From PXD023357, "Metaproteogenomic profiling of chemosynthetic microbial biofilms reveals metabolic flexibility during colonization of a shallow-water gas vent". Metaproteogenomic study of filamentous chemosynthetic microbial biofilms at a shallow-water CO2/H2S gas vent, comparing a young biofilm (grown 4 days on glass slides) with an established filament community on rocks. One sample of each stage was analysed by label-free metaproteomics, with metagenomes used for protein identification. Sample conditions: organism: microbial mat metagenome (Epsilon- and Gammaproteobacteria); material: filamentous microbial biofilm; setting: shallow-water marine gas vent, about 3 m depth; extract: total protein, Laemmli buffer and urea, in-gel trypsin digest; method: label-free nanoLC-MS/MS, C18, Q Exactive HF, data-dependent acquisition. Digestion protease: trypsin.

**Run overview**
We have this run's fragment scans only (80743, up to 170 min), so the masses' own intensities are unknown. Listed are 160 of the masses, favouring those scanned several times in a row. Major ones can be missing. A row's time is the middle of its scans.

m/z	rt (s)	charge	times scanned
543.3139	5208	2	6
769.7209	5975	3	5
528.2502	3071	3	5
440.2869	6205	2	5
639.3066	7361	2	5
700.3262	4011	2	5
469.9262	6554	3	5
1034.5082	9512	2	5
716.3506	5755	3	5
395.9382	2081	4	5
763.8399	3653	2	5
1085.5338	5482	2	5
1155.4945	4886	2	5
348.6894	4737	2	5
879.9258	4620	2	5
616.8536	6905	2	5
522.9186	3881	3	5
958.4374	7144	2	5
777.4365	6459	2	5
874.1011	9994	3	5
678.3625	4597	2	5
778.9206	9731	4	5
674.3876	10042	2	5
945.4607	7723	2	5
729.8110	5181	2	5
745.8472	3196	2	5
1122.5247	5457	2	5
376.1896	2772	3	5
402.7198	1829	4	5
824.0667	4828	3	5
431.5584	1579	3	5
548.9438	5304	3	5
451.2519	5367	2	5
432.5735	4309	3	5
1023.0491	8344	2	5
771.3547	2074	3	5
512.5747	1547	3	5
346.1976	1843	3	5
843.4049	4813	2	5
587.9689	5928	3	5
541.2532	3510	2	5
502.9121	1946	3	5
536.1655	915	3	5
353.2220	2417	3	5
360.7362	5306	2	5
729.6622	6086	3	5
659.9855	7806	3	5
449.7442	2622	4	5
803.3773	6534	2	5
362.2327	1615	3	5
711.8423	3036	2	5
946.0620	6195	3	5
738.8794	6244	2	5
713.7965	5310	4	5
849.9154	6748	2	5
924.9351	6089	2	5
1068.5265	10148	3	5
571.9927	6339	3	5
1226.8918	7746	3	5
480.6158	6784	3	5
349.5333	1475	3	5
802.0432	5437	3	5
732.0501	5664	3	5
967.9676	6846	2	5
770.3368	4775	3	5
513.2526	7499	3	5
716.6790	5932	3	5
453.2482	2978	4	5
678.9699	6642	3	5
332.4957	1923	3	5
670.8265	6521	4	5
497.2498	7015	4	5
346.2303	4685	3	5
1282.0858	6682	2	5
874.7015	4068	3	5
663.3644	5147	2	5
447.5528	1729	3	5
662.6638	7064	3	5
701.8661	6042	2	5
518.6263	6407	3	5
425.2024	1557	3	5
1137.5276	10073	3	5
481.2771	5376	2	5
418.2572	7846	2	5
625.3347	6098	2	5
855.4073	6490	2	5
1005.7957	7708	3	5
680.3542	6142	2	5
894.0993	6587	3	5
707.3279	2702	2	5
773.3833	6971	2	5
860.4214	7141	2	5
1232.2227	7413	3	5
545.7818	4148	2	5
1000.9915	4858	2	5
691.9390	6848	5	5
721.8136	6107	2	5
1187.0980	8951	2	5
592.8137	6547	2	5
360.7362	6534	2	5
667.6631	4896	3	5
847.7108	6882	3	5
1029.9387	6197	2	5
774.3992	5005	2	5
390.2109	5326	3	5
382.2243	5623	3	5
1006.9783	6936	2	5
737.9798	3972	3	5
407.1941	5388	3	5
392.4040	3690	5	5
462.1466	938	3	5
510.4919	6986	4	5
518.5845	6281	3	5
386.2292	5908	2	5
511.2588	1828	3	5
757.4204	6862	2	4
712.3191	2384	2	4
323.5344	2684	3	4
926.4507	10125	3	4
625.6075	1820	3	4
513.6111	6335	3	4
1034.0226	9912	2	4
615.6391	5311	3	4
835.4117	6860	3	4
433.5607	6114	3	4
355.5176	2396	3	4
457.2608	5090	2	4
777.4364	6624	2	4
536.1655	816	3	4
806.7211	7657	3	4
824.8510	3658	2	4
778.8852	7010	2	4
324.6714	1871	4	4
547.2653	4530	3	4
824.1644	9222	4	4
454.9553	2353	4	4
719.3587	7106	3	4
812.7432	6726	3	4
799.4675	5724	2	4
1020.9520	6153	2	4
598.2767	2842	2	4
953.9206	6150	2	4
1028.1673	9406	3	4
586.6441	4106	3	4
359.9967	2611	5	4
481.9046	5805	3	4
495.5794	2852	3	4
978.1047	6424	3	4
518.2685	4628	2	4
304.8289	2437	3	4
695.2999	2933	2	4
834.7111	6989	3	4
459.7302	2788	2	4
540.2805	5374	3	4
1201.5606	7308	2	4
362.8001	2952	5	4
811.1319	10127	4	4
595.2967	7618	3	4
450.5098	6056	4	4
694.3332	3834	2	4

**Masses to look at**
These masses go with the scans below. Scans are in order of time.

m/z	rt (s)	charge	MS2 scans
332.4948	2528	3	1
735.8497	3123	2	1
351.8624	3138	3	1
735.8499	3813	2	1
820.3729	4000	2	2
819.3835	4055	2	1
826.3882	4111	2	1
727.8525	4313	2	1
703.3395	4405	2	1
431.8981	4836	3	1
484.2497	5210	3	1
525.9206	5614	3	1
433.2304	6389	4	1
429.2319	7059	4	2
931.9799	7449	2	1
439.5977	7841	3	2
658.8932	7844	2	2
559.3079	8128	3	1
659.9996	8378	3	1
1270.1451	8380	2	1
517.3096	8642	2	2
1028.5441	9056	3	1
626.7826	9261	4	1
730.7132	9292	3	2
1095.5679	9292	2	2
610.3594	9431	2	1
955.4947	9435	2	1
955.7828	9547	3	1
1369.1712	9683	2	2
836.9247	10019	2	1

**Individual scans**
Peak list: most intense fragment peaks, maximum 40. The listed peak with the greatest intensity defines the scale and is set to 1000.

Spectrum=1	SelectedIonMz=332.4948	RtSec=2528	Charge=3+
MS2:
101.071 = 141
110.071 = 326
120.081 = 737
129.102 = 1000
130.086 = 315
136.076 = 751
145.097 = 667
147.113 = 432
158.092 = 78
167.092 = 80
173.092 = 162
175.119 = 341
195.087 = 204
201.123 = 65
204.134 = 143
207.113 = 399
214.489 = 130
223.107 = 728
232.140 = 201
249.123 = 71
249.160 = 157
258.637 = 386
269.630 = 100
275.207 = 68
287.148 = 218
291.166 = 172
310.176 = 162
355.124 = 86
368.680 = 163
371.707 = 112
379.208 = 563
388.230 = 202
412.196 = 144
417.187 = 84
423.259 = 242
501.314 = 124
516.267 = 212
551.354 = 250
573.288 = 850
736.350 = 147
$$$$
Peak labels: 175.119 -> y1 +R; 232.140 -> y2 +G; 379.208 -> y3 +F; 516.267 -> y4 +H; 258.637 -> y4++; 573.288 -> y5 +G; 287.148 -> y5++; 736.350 -> y6 +Y; 368.680 -> y6++; 412.196 -> y7++ +S; 173.092 -> b2 +TA; 158.092 -> y1-NH3; 145.097 -> a2; 167.092 -> GH-CO internal; 195.087 -> GH internal; 110.071 -> imm. H; 120.081 -> imm. F; 136.076 -> imm. Y
Top candidate: TASYGHFGR
Est. probability: 99%
Not ruled out: nothing close

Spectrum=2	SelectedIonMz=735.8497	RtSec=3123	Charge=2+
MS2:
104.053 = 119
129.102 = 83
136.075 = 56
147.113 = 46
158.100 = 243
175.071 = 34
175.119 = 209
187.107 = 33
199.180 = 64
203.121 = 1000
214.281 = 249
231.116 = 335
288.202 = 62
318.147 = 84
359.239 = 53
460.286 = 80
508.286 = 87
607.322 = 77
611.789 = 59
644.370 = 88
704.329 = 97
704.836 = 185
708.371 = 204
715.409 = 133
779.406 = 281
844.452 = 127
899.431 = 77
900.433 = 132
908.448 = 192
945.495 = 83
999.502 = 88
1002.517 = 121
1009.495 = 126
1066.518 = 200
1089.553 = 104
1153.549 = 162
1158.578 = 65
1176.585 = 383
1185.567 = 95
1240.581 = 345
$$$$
Peak labels: 175.119 -> y1 +R; 288.202 -> y2 +I; 359.239 -> y3 +A; 460.286 -> y4 +T; 607.322 -> y5 +M[+15.9949]; 708.371 -> y6 +T; 779.406 -> y7 +A; 908.448 -> y8 +E; 1009.495 -> y9 +T; 1066.518 -> y10 +G; 1153.549 -> y11 +S; 1240.581 -> y12 +S; 231.116 -> b2 +MV; 318.147 -> b3 +S; 644.370 -> y6-CH4SO; 715.409 -> y7-CH4SO; 844.452 -> y8-CH4SO; 945.495 -> y9-CH4SO; 1002.517 -> y10-CH4SO; 1089.553 -> y11-CH4SO; 1176.585 -> y12-CH4SO; 611.789 -> y12-H2O++; 203.121 -> a2; 175.071 -> SS internal; 187.107 -> VS internal; 104.053 -> imm. M
Top candidate: MVSSGTEATM[+15.9949]TAIR
Est. probability: 99%
Not ruled out: nothing close

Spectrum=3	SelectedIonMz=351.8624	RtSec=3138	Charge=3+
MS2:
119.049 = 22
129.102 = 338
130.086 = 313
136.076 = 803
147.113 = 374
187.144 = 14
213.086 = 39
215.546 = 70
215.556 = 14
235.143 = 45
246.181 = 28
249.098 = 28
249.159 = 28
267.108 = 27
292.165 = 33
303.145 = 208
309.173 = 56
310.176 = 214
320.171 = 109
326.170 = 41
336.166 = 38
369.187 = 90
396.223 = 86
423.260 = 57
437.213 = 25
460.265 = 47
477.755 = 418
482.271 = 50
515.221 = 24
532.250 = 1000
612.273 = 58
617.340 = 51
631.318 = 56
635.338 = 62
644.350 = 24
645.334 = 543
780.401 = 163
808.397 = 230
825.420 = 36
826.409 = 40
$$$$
Peak labels: 147.113 -> y1 +K; 310.176 -> y2 +Y; 423.260 -> y3 +I; 635.338 -> y5 +PD; 396.223 -> y6++ +R; 477.755 -> y7++ +Y; 631.318 -> b5; 129.102 -> y1-H2O; 130.086 -> y1-NH3; 292.165 -> y2-H2O; 235.143 -> a2; 213.086 -> PD internal; 320.171 -> YR internal; 326.170 -> PDI internal; 369.187 -> RPD internal; 482.271 -> RPDI internal; 532.250 -> YRPD internal; 136.076 -> imm. Y
Top candidate: VYRPDIYK
Est. probability: 99%
Not ruled out: nothing close

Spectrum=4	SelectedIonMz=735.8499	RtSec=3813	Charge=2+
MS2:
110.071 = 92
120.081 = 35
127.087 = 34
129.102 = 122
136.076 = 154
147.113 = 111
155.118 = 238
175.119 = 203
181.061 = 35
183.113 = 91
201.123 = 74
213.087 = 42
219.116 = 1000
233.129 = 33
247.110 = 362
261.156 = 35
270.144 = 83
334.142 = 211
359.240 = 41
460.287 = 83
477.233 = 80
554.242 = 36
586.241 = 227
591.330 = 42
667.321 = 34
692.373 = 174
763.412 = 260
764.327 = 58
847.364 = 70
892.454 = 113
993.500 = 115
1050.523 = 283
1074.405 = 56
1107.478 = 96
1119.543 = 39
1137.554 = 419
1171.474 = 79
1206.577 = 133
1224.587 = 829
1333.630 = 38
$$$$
Same precursor as scan 2, but 12 min later. A modification may sit on another residue here, which would move the fragments between the two sites. Shared peaks include scan 2's y1, y3 and y4.
Peak labels: 175.119 -> y1 +R; 359.240 -> y3 +AI; 460.287 -> y4 +T; 591.330 -> y5 +M; 692.373 -> y6 +T; 763.412 -> y7 +A; 892.454 -> y8 +E; 993.500 -> y9 +T; 1050.523 -> y10 +G; 1137.554 -> y11 +S; 1224.587 -> y12 +S; 247.110 -> b2 +M[+15.9949]V; 334.142 -> b3 +S; 1119.543 -> y11-H2O; 1206.577 -> y12-H2O; 183.113 -> b2-CH4SO; 270.144 -> b3-CH4SO; 219.116 -> a2
Top candidate: M[+15.9949]VSSGTEATMTAIR
Est. probability: 99%
Not ruled out: nothing close

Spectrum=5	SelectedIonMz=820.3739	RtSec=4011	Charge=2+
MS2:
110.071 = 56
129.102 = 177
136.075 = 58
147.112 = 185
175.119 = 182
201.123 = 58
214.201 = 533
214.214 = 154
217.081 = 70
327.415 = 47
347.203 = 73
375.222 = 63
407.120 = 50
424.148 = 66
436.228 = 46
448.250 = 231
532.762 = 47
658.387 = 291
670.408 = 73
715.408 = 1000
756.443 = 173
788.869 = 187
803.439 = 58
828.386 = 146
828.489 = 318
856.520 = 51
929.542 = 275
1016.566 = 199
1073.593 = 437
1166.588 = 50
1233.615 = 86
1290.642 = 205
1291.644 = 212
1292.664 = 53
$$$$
Peak labels: 175.119 -> y1 +R; 347.203 -> y3 +AT; 448.250 -> y4 +T; 658.387 -> y6 +PI; 715.408 -> y7 +G; 828.489 -> y8 +I; 929.542 -> y9 +T; 1016.566 -> y10 +S; 1073.593 -> y11 +G; 1233.615 -> y12 +C[+57.0215]; 1290.642 -> y13 +G; 407.120 -> b4; 1291.644 -> y13 isotope
Top candidate: SDM[+15.9949]GC[+57.0215]GSTIGPITATR
Est. probability: 99%
Not ruled out: nothing close

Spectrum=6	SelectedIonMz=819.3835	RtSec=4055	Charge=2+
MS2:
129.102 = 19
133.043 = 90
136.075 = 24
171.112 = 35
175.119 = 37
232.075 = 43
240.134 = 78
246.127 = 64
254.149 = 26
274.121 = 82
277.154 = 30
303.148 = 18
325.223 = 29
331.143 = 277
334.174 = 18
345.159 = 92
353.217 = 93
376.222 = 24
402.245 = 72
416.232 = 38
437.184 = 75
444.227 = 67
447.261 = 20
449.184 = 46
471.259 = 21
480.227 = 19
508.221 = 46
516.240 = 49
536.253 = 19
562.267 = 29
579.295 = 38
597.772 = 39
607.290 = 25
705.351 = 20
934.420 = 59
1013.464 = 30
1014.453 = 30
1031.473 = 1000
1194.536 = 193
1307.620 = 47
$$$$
Peak labels: 175.119 -> y1 +R; 402.245 -> y3 +VQ; 705.351 -> y6 +TSD; 934.420 -> y9 +DGG; 1031.473 -> y10 +P; 516.240 -> y10++; 1194.536 -> y11 +Y; 597.772 -> y11++; 1307.620 -> y12 +L; 171.112 -> b2 +VA; 331.143 -> b3 +C[+57.0215]; 444.227 -> b4 +L; 607.290 -> b5 +Y; 1013.464 -> y10-H2O; 1014.453 -> y10-NH3; 303.148 -> a3; 416.232 -> a4; 579.295 -> a5; 232.075 -> AC[+57.0215] internal; 246.127 -> C[+57.0215]L-CO internal; 274.121 -> C[+57.0215]L internal; 277.154 -> LY internal; 345.159 -> AC[+57.0215]L internal; 437.184 -> C[+57.0215]LY internal; 508.221 -> AC[+57.0215]LY internal; 133.043 -> imm. C(cam); 136.075 -> imm. Y
Top candidate: VAC[+57.0215]LYPDGGTSDVQR
Est. probability: 99%
Not ruled out: nothing close

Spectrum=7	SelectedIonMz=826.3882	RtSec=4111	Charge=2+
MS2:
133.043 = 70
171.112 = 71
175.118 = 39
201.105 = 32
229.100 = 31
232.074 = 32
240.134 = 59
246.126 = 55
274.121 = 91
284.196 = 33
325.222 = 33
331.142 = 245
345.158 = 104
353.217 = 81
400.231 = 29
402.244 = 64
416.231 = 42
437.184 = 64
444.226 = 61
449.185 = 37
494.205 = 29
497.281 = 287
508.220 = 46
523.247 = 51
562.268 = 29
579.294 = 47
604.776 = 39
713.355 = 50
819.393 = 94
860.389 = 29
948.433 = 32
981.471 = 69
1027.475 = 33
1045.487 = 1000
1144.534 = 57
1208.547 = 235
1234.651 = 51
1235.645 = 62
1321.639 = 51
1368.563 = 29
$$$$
Peak labels: -
Top candidate: unassigned

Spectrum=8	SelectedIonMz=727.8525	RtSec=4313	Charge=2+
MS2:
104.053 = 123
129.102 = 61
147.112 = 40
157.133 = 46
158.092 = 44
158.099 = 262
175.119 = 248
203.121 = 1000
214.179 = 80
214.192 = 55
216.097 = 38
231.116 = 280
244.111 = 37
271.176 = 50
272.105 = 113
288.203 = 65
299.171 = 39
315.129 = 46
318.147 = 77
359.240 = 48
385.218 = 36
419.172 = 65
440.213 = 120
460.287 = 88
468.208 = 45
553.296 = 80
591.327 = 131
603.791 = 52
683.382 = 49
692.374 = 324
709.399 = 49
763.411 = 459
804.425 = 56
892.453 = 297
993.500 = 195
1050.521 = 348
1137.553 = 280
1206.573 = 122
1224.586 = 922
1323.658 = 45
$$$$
Against scan 2, the neutral mass is about 15.99 Da lighter. Recurring here: scan 2's b2, b3, y1, y2, y3 and y4. Shifted by that mass: scan 2's y5 to 591.327, y6 to 692.374, y7 to 763.411, y8 to 892.453, y9 to 993.500.
Peak labels: 175.119 -> y1 +R; 288.203 -> y2 +I; 359.240 -> y3 +A; 460.287 -> y4 +T; 591.327 -> y5 +M; 692.374 -> y6 +T; 763.411 -> y7 +A; 892.453 -> y8 +E; 993.500 -> y9 +T; 1050.521 -> y10 +G; 1137.553 -> y11 +S; 1224.586 -> y12 +S; 1323.658 -> y13 +V; 231.116 -> b2 +MV; 318.147 -> b3 +S; 158.092 -> y1-NH3; 271.176 -> y2-NH3; 1206.573 -> y12-H2O; 603.791 -> y12-H2O++; 203.121 -> a2; 104.053 -> imm. M
Top candidate: MVSSGTEATMTAIR
Est. probability: 99%
Not ruled out: nothing close

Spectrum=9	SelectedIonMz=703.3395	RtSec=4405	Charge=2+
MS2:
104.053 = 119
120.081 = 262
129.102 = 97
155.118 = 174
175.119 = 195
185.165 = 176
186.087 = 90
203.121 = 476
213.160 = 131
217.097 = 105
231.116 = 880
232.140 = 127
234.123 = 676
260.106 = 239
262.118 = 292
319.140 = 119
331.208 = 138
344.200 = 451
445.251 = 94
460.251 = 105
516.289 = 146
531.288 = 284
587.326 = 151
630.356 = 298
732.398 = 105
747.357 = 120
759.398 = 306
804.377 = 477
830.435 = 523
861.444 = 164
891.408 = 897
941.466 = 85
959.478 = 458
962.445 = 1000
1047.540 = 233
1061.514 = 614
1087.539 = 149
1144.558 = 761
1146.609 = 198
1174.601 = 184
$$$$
Peak labels: -
Top candidate: none found

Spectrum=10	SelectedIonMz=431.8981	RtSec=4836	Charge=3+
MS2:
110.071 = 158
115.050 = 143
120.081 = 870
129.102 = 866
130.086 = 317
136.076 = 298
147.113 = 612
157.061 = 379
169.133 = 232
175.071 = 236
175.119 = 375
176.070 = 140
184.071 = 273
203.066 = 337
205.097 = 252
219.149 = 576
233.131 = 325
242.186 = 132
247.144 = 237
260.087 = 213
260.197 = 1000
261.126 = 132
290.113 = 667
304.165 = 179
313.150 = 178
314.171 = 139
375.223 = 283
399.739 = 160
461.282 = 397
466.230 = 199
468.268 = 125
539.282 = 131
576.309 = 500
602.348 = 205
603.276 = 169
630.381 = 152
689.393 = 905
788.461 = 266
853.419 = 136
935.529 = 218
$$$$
Peak labels: 175.119 -> y1 +R; 461.282 -> y4 +ASK; 576.309 -> y5 +D; 689.393 -> y6 +L; 788.461 -> y7 +V; 935.529 -> y8 +F; 468.268 -> y8++; 203.066 -> b2 +SD; 260.087 -> b3 +G; 175.071 -> a2; 304.165 -> GVF internal; 120.081 -> imm. F
Top candidate: SDGVFVLDASKR
Est. probability: 99%
Not ruled out: nothing close

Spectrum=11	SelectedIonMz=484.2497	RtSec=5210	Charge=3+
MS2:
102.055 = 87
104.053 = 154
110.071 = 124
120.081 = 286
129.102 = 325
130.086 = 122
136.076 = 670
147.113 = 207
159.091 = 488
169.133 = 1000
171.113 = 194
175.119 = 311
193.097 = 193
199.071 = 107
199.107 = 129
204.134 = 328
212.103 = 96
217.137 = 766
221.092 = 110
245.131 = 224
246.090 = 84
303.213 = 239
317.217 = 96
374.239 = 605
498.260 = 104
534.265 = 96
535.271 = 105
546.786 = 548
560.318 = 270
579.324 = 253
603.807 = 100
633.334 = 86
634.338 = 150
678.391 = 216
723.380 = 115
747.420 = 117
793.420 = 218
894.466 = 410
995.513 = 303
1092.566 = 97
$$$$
Peak labels: 175.119 -> y1 +R; 303.213 -> y2 +K; 579.324 -> y4 +FE; 678.391 -> y5 +V; 793.420 -> y6 +D; 894.466 -> y7 +T; 995.513 -> y8 +T; 498.260 -> y8++; 1092.566 -> y9 +P; 546.786 -> y9++; 603.807 -> y10++ +N; 245.131 -> b2 +LM; 217.137 -> a2; 171.113 -> PT-CO internal; 199.107 -> PT internal; 212.103 -> NP internal; 246.090 -> MN internal; 102.055 -> imm. E; 104.053 -> imm. M; 120.081 -> imm. F
Top candidate: LMNPTTDVFEKR
Est. probability: 85%
Not ruled out: IMNPTTDVFEKR (confidence 10%)

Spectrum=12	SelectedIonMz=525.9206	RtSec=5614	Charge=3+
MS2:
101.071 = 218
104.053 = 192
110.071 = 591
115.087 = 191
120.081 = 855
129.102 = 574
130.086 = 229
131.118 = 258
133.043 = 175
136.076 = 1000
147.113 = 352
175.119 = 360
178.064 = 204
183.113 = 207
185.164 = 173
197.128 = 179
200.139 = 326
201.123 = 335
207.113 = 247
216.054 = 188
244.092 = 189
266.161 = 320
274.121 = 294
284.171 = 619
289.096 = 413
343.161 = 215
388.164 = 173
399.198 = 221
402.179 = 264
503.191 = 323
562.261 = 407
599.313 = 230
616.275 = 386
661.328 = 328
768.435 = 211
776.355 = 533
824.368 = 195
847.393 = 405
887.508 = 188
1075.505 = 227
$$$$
Peak labels: 147.113 -> y1 +K; 284.171 -> y2 +H; 399.198 -> y3 +D; 562.261 -> y4 +Y; 661.328 -> y5 +V; 776.355 -> y6 +D; 847.393 -> y7 +A; 1075.505 -> y9 +DI; 274.121 -> b2 +IC[+57.0215]; 402.179 -> b3 +Q; 616.275 -> b5 +VD; 129.102 -> y1-H2O; 130.086 -> y1-NH3; 266.161 -> y2-H2O; 289.096 -> C[+57.0215]Q internal; 343.161 -> QVD internal; 388.164 -> C[+57.0215]QV internal; 503.191 -> C[+57.0215]QVD internal; 101.071 -> imm. Q; 110.071 -> imm. H; 133.043 -> imm. C(cam); 136.076 -> imm. Y
Top candidate: IC[+57.0215]QVDIADVYDHK
Est. probability: 98%
Not ruled out: nothing close

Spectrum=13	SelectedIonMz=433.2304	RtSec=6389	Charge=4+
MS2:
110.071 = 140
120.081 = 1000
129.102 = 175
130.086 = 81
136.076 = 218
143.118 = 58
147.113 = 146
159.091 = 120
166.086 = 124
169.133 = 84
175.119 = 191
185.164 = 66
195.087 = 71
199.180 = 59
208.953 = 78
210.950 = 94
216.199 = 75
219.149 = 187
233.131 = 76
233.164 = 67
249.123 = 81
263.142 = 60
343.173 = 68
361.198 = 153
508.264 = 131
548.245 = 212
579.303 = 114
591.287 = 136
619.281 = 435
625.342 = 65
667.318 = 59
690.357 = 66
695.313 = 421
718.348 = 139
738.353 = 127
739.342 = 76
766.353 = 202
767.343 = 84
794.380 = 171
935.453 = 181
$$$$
Peak labels: 175.119 -> y1 +R; 361.198 -> y2 +W; 508.264 -> y3 +F; 579.303 -> y4 +A; 935.453 -> y7 +PVC[+57.0215]; 110.071 -> imm. H; 120.081 -> imm. F; 159.091 -> imm. W
Top candidate: VM[+15.9949]LIGHKPVC[+57.0215]AFWR
Est. probability: 90%
Not ruled out: nothing close

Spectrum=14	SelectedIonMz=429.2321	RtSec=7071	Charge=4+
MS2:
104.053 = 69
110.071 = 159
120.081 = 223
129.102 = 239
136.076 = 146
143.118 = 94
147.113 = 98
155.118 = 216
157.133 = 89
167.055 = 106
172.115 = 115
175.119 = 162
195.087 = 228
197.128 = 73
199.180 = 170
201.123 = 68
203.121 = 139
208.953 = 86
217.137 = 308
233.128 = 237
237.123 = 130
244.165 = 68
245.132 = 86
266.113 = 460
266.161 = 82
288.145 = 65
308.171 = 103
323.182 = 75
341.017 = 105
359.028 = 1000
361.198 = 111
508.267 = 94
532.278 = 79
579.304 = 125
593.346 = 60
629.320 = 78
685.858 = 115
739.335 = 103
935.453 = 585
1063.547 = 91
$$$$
Compared with scan 13, the neutral mass is about 15.99 Da lighter. The peaks in common include that scan's y1, y2, y3, y4 and y7.
Peak labels: 175.119 -> y1 +R; 361.198 -> y2 +W; 508.267 -> y3 +F; 579.304 -> y4 +A; 739.335 -> y5 +C[+57.0215]; 935.453 -> y7 +PV; 1063.547 -> y8 +K; 532.278 -> y8++; 629.320 -> y10++ +GH; 685.858 -> y11++ +I; 203.121 -> a2; 308.171 -> IGH internal; 323.182 -> GHK internal; 104.053 -> imm. M; 110.071 -> imm. H; 120.081 -> imm. F
Top candidate: VMLIGHKPVC[+57.0215]AFWR
Est. probability: 99%
Not ruled out: nothing close

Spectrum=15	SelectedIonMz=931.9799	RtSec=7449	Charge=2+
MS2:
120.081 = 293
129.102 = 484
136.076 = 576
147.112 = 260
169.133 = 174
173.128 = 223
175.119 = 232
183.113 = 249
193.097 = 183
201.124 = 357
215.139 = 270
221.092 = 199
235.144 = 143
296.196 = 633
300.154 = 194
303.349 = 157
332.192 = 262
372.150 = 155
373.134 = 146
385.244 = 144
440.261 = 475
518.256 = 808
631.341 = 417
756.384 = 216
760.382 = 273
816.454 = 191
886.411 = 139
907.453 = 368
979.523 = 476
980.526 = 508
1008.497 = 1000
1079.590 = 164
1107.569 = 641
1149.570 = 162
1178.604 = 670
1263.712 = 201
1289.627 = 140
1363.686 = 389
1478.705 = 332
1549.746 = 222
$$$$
Peak labels: 147.112 -> y1 +K; 332.192 -> y3 +GQ; 518.256 -> y5 +GE; 631.341 -> y6 +I; 760.382 -> y7 +E; 907.453 -> y8 +F; 1008.497 -> y9 +T; 1107.569 -> y10 +V; 1178.604 -> y11 +A; 1363.686 -> y13 +GQ; 1478.705 -> y14 +D; 1549.746 -> y15 +A; 201.124 -> b2 +VT; 385.244 -> b4 +LA; 756.384 -> b8; 129.102 -> y1-H2O; 1289.627 -> y12-NH3; 183.113 -> b2-H2O; 296.196 -> b3-H2O; 173.128 -> a2; 215.139 -> TL internal; 300.154 -> LAD internal; 372.150 -> ADGQ internal; 120.081 -> imm. F
Top candidate: VTLADGQAVTFEIGEGQK
Est. probability: 99%
Not ruled out: nothing close

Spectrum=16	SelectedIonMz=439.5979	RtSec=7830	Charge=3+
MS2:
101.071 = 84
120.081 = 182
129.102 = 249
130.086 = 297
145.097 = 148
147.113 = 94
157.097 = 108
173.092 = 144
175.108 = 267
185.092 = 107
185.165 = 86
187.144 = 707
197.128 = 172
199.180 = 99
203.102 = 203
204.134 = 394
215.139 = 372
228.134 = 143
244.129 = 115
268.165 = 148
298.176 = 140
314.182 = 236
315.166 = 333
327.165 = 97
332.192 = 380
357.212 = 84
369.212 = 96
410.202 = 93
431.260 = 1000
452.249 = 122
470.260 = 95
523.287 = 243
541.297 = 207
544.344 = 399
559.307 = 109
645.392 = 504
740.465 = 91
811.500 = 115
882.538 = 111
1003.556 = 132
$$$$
Peak labels: 147.113 -> y1 +K; 204.134 -> y2 +G; 332.192 -> y3 +Q; 431.260 -> y4 +V; 544.344 -> y5 +I; 645.392 -> y6 +T; 203.102 -> b2 +TT; 559.307 -> b6; 129.102 -> y1-H2O; 130.086 -> y1-NH3; 314.182 -> y3-H2O; 315.166 -> y3-NH3; 740.465 -> y7-H2O; 811.500 -> y8-H2O; 882.538 -> y9-H2O; 185.092 -> b2-H2O; 298.176 -> b3-H2O; 470.260 -> b5-H2O; 541.297 -> b6-H2O; 175.108 -> a2; 145.097 -> TA-CO internal; 173.092 -> TA internal; 187.144 -> TL-CO internal; 197.128 -> TL-H2O internal; 215.139 -> TL internal; 228.134 -> VQ internal; 244.129 -> TAA internal; 357.212 -> LTAA internal; 101.071 -> imm. Q
Top candidate: TTLTAALTIVQGK
Est. probability: 99%
Not ruled out: nothing close

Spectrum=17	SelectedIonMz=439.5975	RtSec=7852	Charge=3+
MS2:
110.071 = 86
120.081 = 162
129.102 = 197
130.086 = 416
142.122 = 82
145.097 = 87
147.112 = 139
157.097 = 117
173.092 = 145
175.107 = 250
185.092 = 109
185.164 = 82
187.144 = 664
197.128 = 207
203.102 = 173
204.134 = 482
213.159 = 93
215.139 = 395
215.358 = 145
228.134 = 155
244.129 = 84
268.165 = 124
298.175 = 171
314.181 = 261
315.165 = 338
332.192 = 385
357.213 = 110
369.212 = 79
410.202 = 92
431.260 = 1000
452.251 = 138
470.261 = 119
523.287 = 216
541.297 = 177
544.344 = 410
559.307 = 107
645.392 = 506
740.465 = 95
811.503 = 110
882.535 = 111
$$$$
The same precursor as scan 16 and at about the same time. The peaks in common include that scan's b2, b6, y1, y2, y3, y4, y5 and y6.
Peak labels: 147.112 -> y1 +K; 204.134 -> y2 +G; 332.192 -> y3 +Q; 431.260 -> y4 +V; 544.344 -> y5 +I; 645.392 -> y6 +T; 203.102 -> b2 +TT; 559.307 -> b6; 129.102 -> y1-H2O; 130.086 -> y1-NH3; 314.181 -> y3-H2O; 315.165 -> y3-NH3; 740.465 -> y7-H2O; 811.503 -> y8-H2O; 882.535 -> y9-H2O; 185.092 -> b2-H2O; 298.175 -> b3-H2O; 470.261 -> b5-H2O; 541.297 -> b6-H2O; 175.107 -> a2; 145.097 -> TA-CO internal; 173.092 -> TA internal; 185.164 -> IV-CO internal; 187.144 -> TL-CO internal; 197.128 -> TL-H2O internal; 213.159 -> IV internal; 215.139 -> TL internal; 228.134 -> VQ internal; 244.129 -> TAA internal; 357.213 -> LTAA internal
Top candidate: TTLTAALTIVQGK
Est. probability: 99%
Not ruled out: nothing close

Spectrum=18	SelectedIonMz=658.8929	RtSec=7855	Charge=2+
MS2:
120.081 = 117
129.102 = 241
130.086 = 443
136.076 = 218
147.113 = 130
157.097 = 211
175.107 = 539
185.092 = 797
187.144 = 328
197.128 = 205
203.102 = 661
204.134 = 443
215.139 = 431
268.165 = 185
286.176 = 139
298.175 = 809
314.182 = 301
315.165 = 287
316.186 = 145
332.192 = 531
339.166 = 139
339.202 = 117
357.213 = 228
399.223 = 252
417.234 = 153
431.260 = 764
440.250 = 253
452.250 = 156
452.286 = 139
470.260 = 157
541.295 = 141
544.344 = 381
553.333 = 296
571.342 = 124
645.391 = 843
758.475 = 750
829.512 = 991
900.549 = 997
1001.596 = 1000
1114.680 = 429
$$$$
The same neutral mass as scan 17, at another charge and at about the same time. Recurring here: that scan's b2, y1, y2, y3, y4, y5 and y6.
Peak labels: 147.113 -> y1 +K; 204.134 -> y2 +G; 332.192 -> y3 +Q; 431.260 -> y4 +V; 544.344 -> y5 +I; 645.391 -> y6 +T; 758.475 -> y7 +L; 829.512 -> y8 +A; 900.549 -> y9 +A; 1001.596 -> y10 +T; 1114.680 -> y11 +L; 203.102 -> b2 +TT; 316.186 -> b3 +L; 417.234 -> b4 +T; 129.102 -> y1-H2O; 130.086 -> y1-NH3; 314.182 -> y3-H2O; 315.165 -> y3-NH3; 185.092 -> b2-H2O; 298.175 -> b3-H2O; 399.223 -> b4-H2O; 470.260 -> b5-H2O; 541.295 -> b6-H2O; 175.107 -> a2; 187.144 -> TL-CO internal; 197.128 -> TL-H2O internal; 215.139 -> TL internal; 268.165 -> LTA-H2O internal; 286.176 -> LTA internal; 357.213 -> LTAA internal
Top candidate: TTLTAALTIVQGK
Est. probability: 99%
Not ruled out: nothing close

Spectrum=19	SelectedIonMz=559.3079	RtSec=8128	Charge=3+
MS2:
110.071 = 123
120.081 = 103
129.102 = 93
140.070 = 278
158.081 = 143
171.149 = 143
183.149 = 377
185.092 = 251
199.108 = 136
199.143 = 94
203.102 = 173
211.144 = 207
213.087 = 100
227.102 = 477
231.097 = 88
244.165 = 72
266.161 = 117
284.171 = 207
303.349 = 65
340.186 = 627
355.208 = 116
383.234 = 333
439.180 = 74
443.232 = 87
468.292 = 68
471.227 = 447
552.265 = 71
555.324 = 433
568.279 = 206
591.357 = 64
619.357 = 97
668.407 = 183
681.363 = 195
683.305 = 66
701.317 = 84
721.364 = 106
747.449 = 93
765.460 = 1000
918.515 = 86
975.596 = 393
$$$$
Peak labels: 284.171 -> y2 +HK; 355.208 -> y3 +A; 468.292 -> y4 +L; 555.324 -> y5 +S; 668.407 -> y6 +I; 765.460 -> y7 +P; 383.234 -> y7++; 975.596 -> y9 +PL; 231.097 -> b2 +ET; 701.317 -> b6; 129.102 -> y1-H2O; 266.161 -> y2-H2O; 747.449 -> y7-H2O; 213.087 -> b2-H2O; 439.180 -> b4-H2O; 552.265 -> b5-H2O; 683.305 -> b6-H2O; 203.102 -> a2; 183.149 -> PL-CO internal; 199.108 -> TP internal; 211.144 -> PL internal; 227.102 -> PE internal; 340.186 -> PEL internal; 471.227 -> PELM internal; 568.279 -> PELMP internal; 619.357 -> PISLAH internal; 681.363 -> PELMPL internal; 110.071 -> imm. H
Top candidate: ETPELMPLPISLAHK
Est. probability: 99%
Not ruled out: nothing close

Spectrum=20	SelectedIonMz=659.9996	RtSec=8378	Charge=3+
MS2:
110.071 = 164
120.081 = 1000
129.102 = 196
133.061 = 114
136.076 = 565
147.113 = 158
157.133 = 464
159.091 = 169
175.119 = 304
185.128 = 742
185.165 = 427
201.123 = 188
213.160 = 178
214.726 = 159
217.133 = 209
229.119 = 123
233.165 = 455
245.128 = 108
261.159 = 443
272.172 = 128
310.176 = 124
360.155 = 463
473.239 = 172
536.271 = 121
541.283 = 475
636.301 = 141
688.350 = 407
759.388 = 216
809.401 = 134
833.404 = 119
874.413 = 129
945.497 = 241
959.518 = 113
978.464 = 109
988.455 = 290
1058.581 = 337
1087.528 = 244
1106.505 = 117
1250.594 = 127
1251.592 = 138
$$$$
Peak labels: 175.119 -> y1 +R; 541.283 -> y5; 688.350 -> y6 +F; 759.388 -> y7 +A; 874.413 -> y8 +D; 988.455 -> y9 +N; 1087.528 -> y10 +V; 1250.594 -> y11 +Y; 185.128 -> b2 +LA; 157.133 -> a2; 201.123 -> DL-CO internal; 217.133 -> PF-CO internal; 229.119 -> DL internal; 245.128 -> PF internal; 360.155 -> PFD internal; 473.239 -> PFDL internal; 636.301 -> PFDLY internal; 110.071 -> imm. H; 120.081 -> imm. F; 136.076 -> imm. Y; 1251.592 -> y11 isotope
Top candidate: LAAPFDLYVNDAFGTAHR
Est. probability: 98%
Not ruled out: nothing close

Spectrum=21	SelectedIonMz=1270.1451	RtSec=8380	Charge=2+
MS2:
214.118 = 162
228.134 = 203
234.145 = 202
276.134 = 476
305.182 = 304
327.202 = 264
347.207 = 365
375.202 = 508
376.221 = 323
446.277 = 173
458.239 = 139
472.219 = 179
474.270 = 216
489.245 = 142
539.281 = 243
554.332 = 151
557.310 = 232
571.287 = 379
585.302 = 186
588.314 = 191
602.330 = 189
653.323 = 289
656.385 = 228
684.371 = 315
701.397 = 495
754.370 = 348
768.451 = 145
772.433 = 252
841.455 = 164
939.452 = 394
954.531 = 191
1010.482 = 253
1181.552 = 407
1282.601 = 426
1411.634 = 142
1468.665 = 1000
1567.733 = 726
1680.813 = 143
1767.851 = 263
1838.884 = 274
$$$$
Peak labels: 234.145 -> y2 +SK; 305.182 -> y3 +A; 376.221 -> y4 +A; 539.281 -> y5 +Y; 653.323 -> y6 +N; 754.370 -> y7 +T; 939.452 -> y9 +GQ; 1010.482 -> y10 +A; 1181.552 -> y12 +GN; 1282.601 -> y13 +T; 1411.634 -> y14 +E; 1468.665 -> y15 +G; 1567.733 -> y16 +V; 1680.813 -> y17 +I; 1767.851 -> y18 +S; 1838.884 -> y19 +A; 276.134 -> b3 +FGA; 375.202 -> b4 +V; 474.270 -> b5 +V; 588.314 -> b6 +N; 701.397 -> b7 +I; 772.433 -> b8 +A; 571.287 -> b6-NH3; 684.371 -> b7-NH3; 841.455 -> b9-H2O; 954.531 -> b10-H2O; 347.207 -> a4; 446.277 -> a5; 214.118 -> VN internal; 228.134 -> NI internal; 327.202 -> VNI internal
Top candidate: FGAVVNIASIVGETGNAGQTNYAASK
Est. probability: 99%
Not ruled out: nothing close

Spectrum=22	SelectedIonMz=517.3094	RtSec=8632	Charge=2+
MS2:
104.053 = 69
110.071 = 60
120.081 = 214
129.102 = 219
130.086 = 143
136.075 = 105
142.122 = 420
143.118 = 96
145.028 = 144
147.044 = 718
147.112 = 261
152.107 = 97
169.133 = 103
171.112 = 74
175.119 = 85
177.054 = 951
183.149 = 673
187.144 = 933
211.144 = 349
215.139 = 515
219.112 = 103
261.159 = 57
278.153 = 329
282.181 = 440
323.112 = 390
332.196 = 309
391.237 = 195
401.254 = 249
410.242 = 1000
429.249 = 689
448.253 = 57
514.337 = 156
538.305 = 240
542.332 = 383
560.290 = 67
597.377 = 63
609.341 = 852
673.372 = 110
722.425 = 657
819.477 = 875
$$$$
Peak labels: 147.112 -> y1 +K; 278.153 -> y2 +M; 391.237 -> y3 +I; 538.305 -> y4 +F; 609.341 -> y5 +A; 722.425 -> y6 +L; 819.477 -> y7 +P; 410.242 -> y7++; 215.139 -> b2 +IT; 129.102 -> y1-H2O; 130.086 -> y1-NH3; 187.144 -> a2; 183.149 -> PL-CO internal; 211.144 -> PL internal; 219.112 -> AF internal; 261.159 -> FI internal; 282.181 -> PLA internal; 332.196 -> LAF internal; 429.249 -> PLAF internal; 542.332 -> PLAFI internal; 673.372 -> PLAFIM internal; 104.053 -> imm. M; 120.081 -> imm. F
Top candidate: ITPLAFIMK
Est. probability: 99%
Not ruled out: nothing close

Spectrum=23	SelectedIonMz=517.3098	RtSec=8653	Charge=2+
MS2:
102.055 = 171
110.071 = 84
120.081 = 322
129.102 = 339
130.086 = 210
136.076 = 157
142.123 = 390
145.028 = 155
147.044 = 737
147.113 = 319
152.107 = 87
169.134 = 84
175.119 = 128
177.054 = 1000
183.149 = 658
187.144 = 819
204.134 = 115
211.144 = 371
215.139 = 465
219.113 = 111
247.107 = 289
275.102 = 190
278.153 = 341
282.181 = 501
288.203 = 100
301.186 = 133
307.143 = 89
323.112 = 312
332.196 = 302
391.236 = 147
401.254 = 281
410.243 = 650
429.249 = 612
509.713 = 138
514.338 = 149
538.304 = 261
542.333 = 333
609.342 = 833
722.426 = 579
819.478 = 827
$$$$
Same precursor as scan 22 and at about the same time. Recurring here: that scan's y1, y2, y3, y4, y5, y6, y7 and y7++.
Peak labels: 147.113 -> y1 +K; 278.153 -> y2 +M; 391.236 -> y3 +I; 538.304 -> y4 +F; 609.342 -> y5 +A; 722.426 -> y6 +L; 819.478 -> y7 +P; 410.243 -> y7++; 215.139 -> b2 +IT; 129.102 -> y1-H2O; 130.086 -> y1-NH3; 187.144 -> a2; 183.149 -> PL-CO internal; 211.144 -> PL internal; 219.113 -> AF internal; 282.181 -> PLA internal; 332.196 -> LAF internal; 429.249 -> PLAF internal; 542.333 -> PLAFI internal; 120.081 -> imm. F
Top candidate: ITPLAFIMK
Est. probability: 99%
Not ruled out: nothing close

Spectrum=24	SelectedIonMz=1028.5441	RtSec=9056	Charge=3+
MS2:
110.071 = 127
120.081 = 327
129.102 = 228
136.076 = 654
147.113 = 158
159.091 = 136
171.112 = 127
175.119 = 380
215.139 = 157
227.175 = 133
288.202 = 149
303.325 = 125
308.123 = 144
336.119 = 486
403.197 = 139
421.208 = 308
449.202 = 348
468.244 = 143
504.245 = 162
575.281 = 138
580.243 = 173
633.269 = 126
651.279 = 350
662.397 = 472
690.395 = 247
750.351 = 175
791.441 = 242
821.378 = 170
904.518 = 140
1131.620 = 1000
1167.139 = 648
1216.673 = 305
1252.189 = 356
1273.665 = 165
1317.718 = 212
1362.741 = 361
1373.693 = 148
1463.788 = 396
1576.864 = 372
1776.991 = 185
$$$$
Peak labels: 175.119 -> y1 +R; 662.397 -> y5; 791.441 -> y6 +E; 904.518 -> y7 +I; 1362.741 -> y12; 1463.788 -> y13 +T; 1576.864 -> y14 +L; 1776.991 -> y16 +SI; 1131.620 -> y21++; 1167.139 -> y22++ +A; 1216.673 -> y23++ +V; 1252.189 -> y24++ +A; 1317.718 -> y25++ +M; 336.119 -> b3 +N[+0.9840]GY; 449.202 -> b4 +L; 580.243 -> b5 +M; 651.279 -> b6 +A; 750.351 -> b7 +V; 821.378 -> b8 +A; 633.269 -> b6-H2O; 308.123 -> a3; 421.208 -> a4; 171.112 -> AV internal; 215.139 -> LT internal; 227.175 -> IL internal; 136.076 -> imm. Y
Top candidate: N[+0.9840]GYLMAVAPTSSISILTGTTQAIEPVYKR picked at isotope +1
Est. probability: 90%
Not ruled out: nothing close

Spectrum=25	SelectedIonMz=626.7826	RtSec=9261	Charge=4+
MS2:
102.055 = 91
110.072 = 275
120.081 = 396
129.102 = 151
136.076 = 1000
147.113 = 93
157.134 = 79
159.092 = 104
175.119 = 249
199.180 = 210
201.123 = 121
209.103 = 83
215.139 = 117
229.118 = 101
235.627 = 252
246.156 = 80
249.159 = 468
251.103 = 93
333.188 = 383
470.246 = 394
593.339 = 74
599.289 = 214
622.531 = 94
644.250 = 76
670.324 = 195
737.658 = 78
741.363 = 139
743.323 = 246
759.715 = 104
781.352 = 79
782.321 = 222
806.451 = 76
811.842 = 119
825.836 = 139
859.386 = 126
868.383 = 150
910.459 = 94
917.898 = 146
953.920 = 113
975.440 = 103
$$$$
Peak labels: 175.119 -> y1 +R; 246.156 -> y2 +A; 333.188 -> y3 +S; 470.246 -> y4 +H; 235.627 -> y4++; 599.289 -> y5 +E; 670.324 -> y6 +A; 741.363 -> y7 +A; 975.440 -> y17++; 743.323 -> y19+++ +DY; 249.159 -> a2; 622.531 -> p-NH3++++; 201.123 -> SL internal; 229.118 -> ID internal; 102.055 -> imm. E; 110.072 -> imm. H; 136.076 -> imm. Y
Top candidate: YIDYTMYYALLDSLAAEHSAR, carrying a calcium ion in place of two protons (+37.947 Da) at an undetermined site
Est. probability: 90%
Not ruled out: nothing close

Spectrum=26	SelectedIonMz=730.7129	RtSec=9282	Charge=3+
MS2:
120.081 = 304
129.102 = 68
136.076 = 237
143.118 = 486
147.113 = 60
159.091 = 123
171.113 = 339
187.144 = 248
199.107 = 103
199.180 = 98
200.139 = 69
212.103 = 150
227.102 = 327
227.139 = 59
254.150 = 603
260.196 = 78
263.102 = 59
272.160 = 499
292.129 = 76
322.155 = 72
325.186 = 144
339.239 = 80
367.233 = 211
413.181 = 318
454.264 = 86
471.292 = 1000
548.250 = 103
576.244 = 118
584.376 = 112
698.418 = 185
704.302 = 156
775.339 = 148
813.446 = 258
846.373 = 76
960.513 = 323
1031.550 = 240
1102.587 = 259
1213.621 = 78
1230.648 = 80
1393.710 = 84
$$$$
Peak labels: 147.113 -> y1 +K; 260.196 -> y2 +L; 471.292 -> y4 +PN; 584.376 -> y5 +L; 698.418 -> y6 +N; 813.446 -> y7 +D; 960.513 -> y8 +F; 1031.550 -> y9 +A; 1102.587 -> y10 +A; 1230.648 -> y11 +Q; 1393.710 -> y12 +Y; 171.113 -> b2 +AV; 272.160 -> b3 +T; 129.102 -> y1-H2O; 454.264 -> y4-NH3; 1213.621 -> y11-NH3; 254.150 -> b3-H2O; 367.233 -> b4-H2O; 143.118 -> a2; 199.107 -> PE-CO internal; 212.103 -> PN internal; 227.102 -> PE internal; 263.102 -> FD internal; 292.129 -> YQ internal; 325.186 -> NLP internal; 413.181 -> PEW internal; 576.244 -> PEWY internal; 704.302 -> PEWYQ internal; 775.339 -> PEWYQA internal; 120.081 -> imm. F; 136.076 -> imm. Y; 159.091 -> imm. W
Top candidate: AVTIPEWYQAAFDNLPNLK
Est. probability: 99%
Not ruled out: nothing close

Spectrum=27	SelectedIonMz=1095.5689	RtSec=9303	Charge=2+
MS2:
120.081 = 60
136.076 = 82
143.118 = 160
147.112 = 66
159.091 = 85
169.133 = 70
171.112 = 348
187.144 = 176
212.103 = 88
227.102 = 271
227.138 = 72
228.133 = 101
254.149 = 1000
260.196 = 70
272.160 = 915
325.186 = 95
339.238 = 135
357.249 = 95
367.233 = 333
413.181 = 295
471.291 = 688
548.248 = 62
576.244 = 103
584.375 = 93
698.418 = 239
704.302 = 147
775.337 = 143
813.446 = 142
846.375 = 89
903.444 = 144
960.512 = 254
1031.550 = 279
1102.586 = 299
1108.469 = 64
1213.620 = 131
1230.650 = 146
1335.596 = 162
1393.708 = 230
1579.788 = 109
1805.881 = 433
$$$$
The same neutral mass as scan 26, at another charge and at about the same time. Shared peaks include scan 26's y5, y6, y7, y8, y9, y10, y11 and y12.
Peak labels: 147.112 -> y1 +K; 260.196 -> y2 +L; 471.291 -> y4 +PN; 584.375 -> y5 +L; 698.418 -> y6 +N; 813.446 -> y7 +D; 960.512 -> y8 +F; 1031.550 -> y9 +A; 1102.586 -> y10 +A; 1230.650 -> y11 +Q; 1393.708 -> y12 +Y; 1579.788 -> y13 +W; 1805.881 -> y15 +PE; 903.444 -> y15++; 171.112 -> b2 +AV; 272.160 -> b3 +T; 1213.620 -> y11-NH3; 254.149 -> b3-H2O; 367.233 -> b4-H2O; 143.118 -> a2; 212.103 -> PN internal; 227.102 -> PE internal; 228.133 -> NL internal; 325.186 -> NLP internal; 413.181 -> PEW internal; 576.244 -> PEWY internal; 704.302 -> PEWYQ internal; 775.337 -> PEWYQA internal; 120.081 -> imm. F; 136.076 -> imm. Y; 159.091 -> imm. W
Top candidate: AVTIPEWYQAAFDNLPNLK
Est. probability: 99%
Not ruled out: nothing close

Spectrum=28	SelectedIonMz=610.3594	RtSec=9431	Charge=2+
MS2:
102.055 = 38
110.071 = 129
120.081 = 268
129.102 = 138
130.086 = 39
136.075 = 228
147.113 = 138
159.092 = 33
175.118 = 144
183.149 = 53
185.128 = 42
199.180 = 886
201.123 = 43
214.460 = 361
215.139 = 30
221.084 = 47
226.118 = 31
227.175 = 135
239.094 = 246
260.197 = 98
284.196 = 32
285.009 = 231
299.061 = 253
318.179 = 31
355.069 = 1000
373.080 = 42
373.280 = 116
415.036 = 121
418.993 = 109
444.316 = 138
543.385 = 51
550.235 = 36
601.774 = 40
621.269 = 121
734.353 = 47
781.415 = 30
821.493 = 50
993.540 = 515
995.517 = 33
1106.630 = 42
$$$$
Peak labels: 147.113 -> y1 +K; 260.197 -> y2 +L; 373.280 -> y3 +L; 444.316 -> y4 +A; 543.385 -> y5 +V; 821.493 -> y7 +MF; 993.540 -> y9 +GD; 1106.630 -> y10 +I; 227.175 -> b2 +LI; 284.196 -> b3 +G; 129.102 -> y1-H2O; 130.086 -> y1-NH3; 199.180 -> a2; 185.128 -> AL internal; 318.179 -> FVA internal; 120.081 -> imm. F
Top candidate: LIGDMFVALLK
Est. probability: 99%
Not ruled out: nothing close

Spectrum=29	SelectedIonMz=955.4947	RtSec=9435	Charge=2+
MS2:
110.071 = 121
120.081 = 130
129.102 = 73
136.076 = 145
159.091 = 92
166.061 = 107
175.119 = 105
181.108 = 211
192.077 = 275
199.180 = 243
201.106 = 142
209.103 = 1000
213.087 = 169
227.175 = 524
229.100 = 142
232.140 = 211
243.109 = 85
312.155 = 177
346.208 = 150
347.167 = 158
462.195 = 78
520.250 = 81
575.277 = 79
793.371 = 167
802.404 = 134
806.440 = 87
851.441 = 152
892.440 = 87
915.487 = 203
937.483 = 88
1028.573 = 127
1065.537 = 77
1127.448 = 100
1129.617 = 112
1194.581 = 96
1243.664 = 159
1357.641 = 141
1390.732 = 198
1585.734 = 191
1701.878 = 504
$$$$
Peak labels: 175.119 -> y1 +R; 232.140 -> y2 +G; 347.167 -> y3 +D; 462.195 -> y4 +D; 575.277 -> y5 +L; 802.404 -> y7 +QV; 915.487 -> y8 +L; 1028.573 -> y9 +L; 1129.617 -> y10 +T; 1243.664 -> y11 +N; 1390.732 -> y12 +F; 1701.878 -> y15 +PDV; 851.441 -> y15++; 209.103 -> b2 +AH; 520.250 -> b5 +PDV; 181.108 -> a2; 199.180 -> LL-CO internal; 213.087 -> PD internal; 227.175 -> LL internal; 312.155 -> PDV internal; 110.071 -> imm. H; 120.081 -> imm. F
Top candidate: AHPDVFNTLLQVLDDGR
Est. probability: 99%
Not ruled out: nothing close

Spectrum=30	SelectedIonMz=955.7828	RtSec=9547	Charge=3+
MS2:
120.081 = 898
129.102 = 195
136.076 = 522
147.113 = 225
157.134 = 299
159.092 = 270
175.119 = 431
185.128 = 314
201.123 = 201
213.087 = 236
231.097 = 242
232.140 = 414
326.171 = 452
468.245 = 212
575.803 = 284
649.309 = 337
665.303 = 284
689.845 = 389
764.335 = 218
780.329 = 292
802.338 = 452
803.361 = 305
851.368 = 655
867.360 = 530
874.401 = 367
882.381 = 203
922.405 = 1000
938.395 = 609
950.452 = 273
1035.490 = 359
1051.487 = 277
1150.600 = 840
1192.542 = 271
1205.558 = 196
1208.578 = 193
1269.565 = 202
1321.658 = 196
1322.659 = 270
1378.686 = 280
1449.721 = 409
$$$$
Peak labels: 175.119 -> y1 +R; 232.140 -> y2 +G; 649.309 -> y6; 764.335 -> y7 +D; 851.368 -> y8 +S; 938.395 -> y9 +S; 1051.487 -> y10 +I; 1269.565 -> y12 +SM; 231.097 -> b2 +ET; 1208.578 -> b11; 1321.658 -> b12 +L; 1378.686 -> b13 +G; 689.845 -> b13++; 1449.721 -> b14 +A; 213.087 -> b2-H2O; 326.171 -> b3-H2O; 468.245 -> b5-H2O; 157.134 -> IA-CO internal; 185.128 -> IA internal; 201.123 -> IS internal; 120.081 -> imm. F; 1322.659 -> b12 isotope
Top candidate: ETIAAEDILHDLGAFSMISSDSQAMGR
Est. probability: 90%
Not ruled out: nothing close

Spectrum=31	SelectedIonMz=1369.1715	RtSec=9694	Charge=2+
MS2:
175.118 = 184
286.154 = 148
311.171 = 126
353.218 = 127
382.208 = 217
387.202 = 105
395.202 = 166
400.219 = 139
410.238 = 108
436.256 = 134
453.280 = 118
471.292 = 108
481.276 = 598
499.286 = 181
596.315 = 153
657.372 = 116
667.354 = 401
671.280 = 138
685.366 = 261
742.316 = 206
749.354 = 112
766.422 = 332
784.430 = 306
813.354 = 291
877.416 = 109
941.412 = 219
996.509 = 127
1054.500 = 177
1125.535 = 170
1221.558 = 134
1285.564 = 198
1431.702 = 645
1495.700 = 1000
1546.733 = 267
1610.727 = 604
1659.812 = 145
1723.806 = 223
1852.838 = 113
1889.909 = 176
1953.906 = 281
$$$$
Peak labels: 175.118 -> y1 +R; 395.202 -> y3 +GY; 671.280 -> y5 +M[+15.9949]E; 742.316 -> y6 +A; 813.354 -> y7 +A; 941.412 -> y8 +Q; 1054.500 -> y9 +L; 1125.535 -> y10 +A; 1285.564 -> y11 +C[+57.0215]; 1495.700 -> y13 +PI; 1610.727 -> y14 +D; 1723.806 -> y15 +I; 1852.838 -> y16 +E; 1953.906 -> y17 +T; 400.219 -> b5; 499.286 -> b6 +V; 685.366 -> b7 +W; 784.430 -> b8 +V; 749.354 -> y7-CH4SO; 877.416 -> y8-CH4SO; 1221.558 -> y11-CH4SO; 1431.702 -> y13-CH4SO; 1546.733 -> y14-CH4SO; 1659.812 -> y15-CH4SO; 1889.909 -> y17-CH4SO; 382.208 -> b5-H2O; 481.276 -> b6-H2O; 667.354 -> b7-H2O; 766.422 -> b8-H2O; 996.509 -> b10-H2O; 471.292 -> a6; 657.372 -> a7; 286.154 -> VW internal; 387.202 -> TVW internal
Top candidate: GLGATVWVTEIDPIC[+57.0215]ALQAAM[+15.9949]EGYR
Est. probability: 99%
Not ruled out: nothing close

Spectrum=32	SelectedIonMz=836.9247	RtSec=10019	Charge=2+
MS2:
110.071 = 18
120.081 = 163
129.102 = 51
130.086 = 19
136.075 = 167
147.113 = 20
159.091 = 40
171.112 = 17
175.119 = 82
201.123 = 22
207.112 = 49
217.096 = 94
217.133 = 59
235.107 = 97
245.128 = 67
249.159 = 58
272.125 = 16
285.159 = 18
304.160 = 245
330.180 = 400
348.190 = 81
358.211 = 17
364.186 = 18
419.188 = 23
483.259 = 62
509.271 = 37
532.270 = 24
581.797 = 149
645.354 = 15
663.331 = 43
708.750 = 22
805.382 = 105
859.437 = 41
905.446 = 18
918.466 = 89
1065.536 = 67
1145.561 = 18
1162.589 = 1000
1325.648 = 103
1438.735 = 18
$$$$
Peak labels: 175.119 -> y1 +R; 304.160 -> y2 +E; 419.188 -> y3 +D; 532.270 -> y4 +L; 645.354 -> y5 +L; 805.382 -> y6 +C[+57.0215]; 918.466 -> y7 +L; 1065.536 -> y8 +F; 1162.589 -> y9 +P; 581.797 -> y9++; 1325.648 -> y10 +Y; 663.331 -> y10++; 1438.735 -> y11 +L; 235.107 -> b2 +FS; 348.190 -> b3 +L; 1145.561 -> y9-NH3; 217.096 -> b2-H2O; 330.180 -> b3-H2O; 207.112 -> a2; 201.123 -> SL internal; 217.133 -> PF-CO internal; 245.128 -> PF internal; 358.211 -> PFL internal; 364.186 -> SLY internal; 120.081 -> imm. F; 136.075 -> imm. Y
Top candidate: FSLYPFLC[+57.0215]LLDER
Est. probability: 99%
Not ruled out: nothing close

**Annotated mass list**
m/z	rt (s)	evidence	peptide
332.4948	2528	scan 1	TASYGHFGR
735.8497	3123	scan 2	MVSSGTEATM[+15.9949]TAIR
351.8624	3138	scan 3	VYRPDIYK
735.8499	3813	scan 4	M[+15.9949]VSSGTEATMTAIR
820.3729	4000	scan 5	SDM[+15.9949]GC[+57.0215]GSTIGPITATR
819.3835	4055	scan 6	VAC[+57.0215]LYPDGGTSDVQR
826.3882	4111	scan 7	unknown
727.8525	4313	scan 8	MVSSGTEATMTAIR
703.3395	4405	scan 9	unknown
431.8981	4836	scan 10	SDGVFVLDASKR
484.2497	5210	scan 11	LMNPTTDVFEKR
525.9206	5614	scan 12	IC[+57.0215]QVDIADVYDHK
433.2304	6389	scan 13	VM[+15.9949]LIGHKPVC[+57.0215]AFWR
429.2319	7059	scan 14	VMLIGHKPVC[+57.0215]AFWR
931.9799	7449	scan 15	VTLADGQAVTFEIGEGQK
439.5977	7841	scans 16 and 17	TTLTAALTIVQGK
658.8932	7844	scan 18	TTLTAALTIVQGK
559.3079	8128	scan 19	ETPELMPLPISLAHK
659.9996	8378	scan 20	LAAPFDLYVNDAFGTAHR
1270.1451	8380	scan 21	FGAVVNIASIVGETGNAGQTNYAASK
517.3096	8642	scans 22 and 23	ITPLAFIMK
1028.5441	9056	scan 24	N[+0.9840]GYLMAVAPTSSISILTGTTQAIEPVYKR picked at isotope +1
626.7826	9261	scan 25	YIDYTMYYALLDSLAAEHSAR with a calcium ion in place of two protons (+37.947 Da); the site is not settled
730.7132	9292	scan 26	AVTIPEWYQAAFDNLPNLK
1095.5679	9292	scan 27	AVTIPEWYQAAFDNLPNLK
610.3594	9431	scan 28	LIGDMFVALLK
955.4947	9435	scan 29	AHPDVFNTLLQVLDDGR
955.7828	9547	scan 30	ETIAAEDILHDLGAFSMISSDSQAMGR
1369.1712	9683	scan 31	GLGATVWVTEIDPIC[+57.0215]ALQAAM[+15.9949]EGYR
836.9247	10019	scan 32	FSLYPFLC[+57.0215]LLDER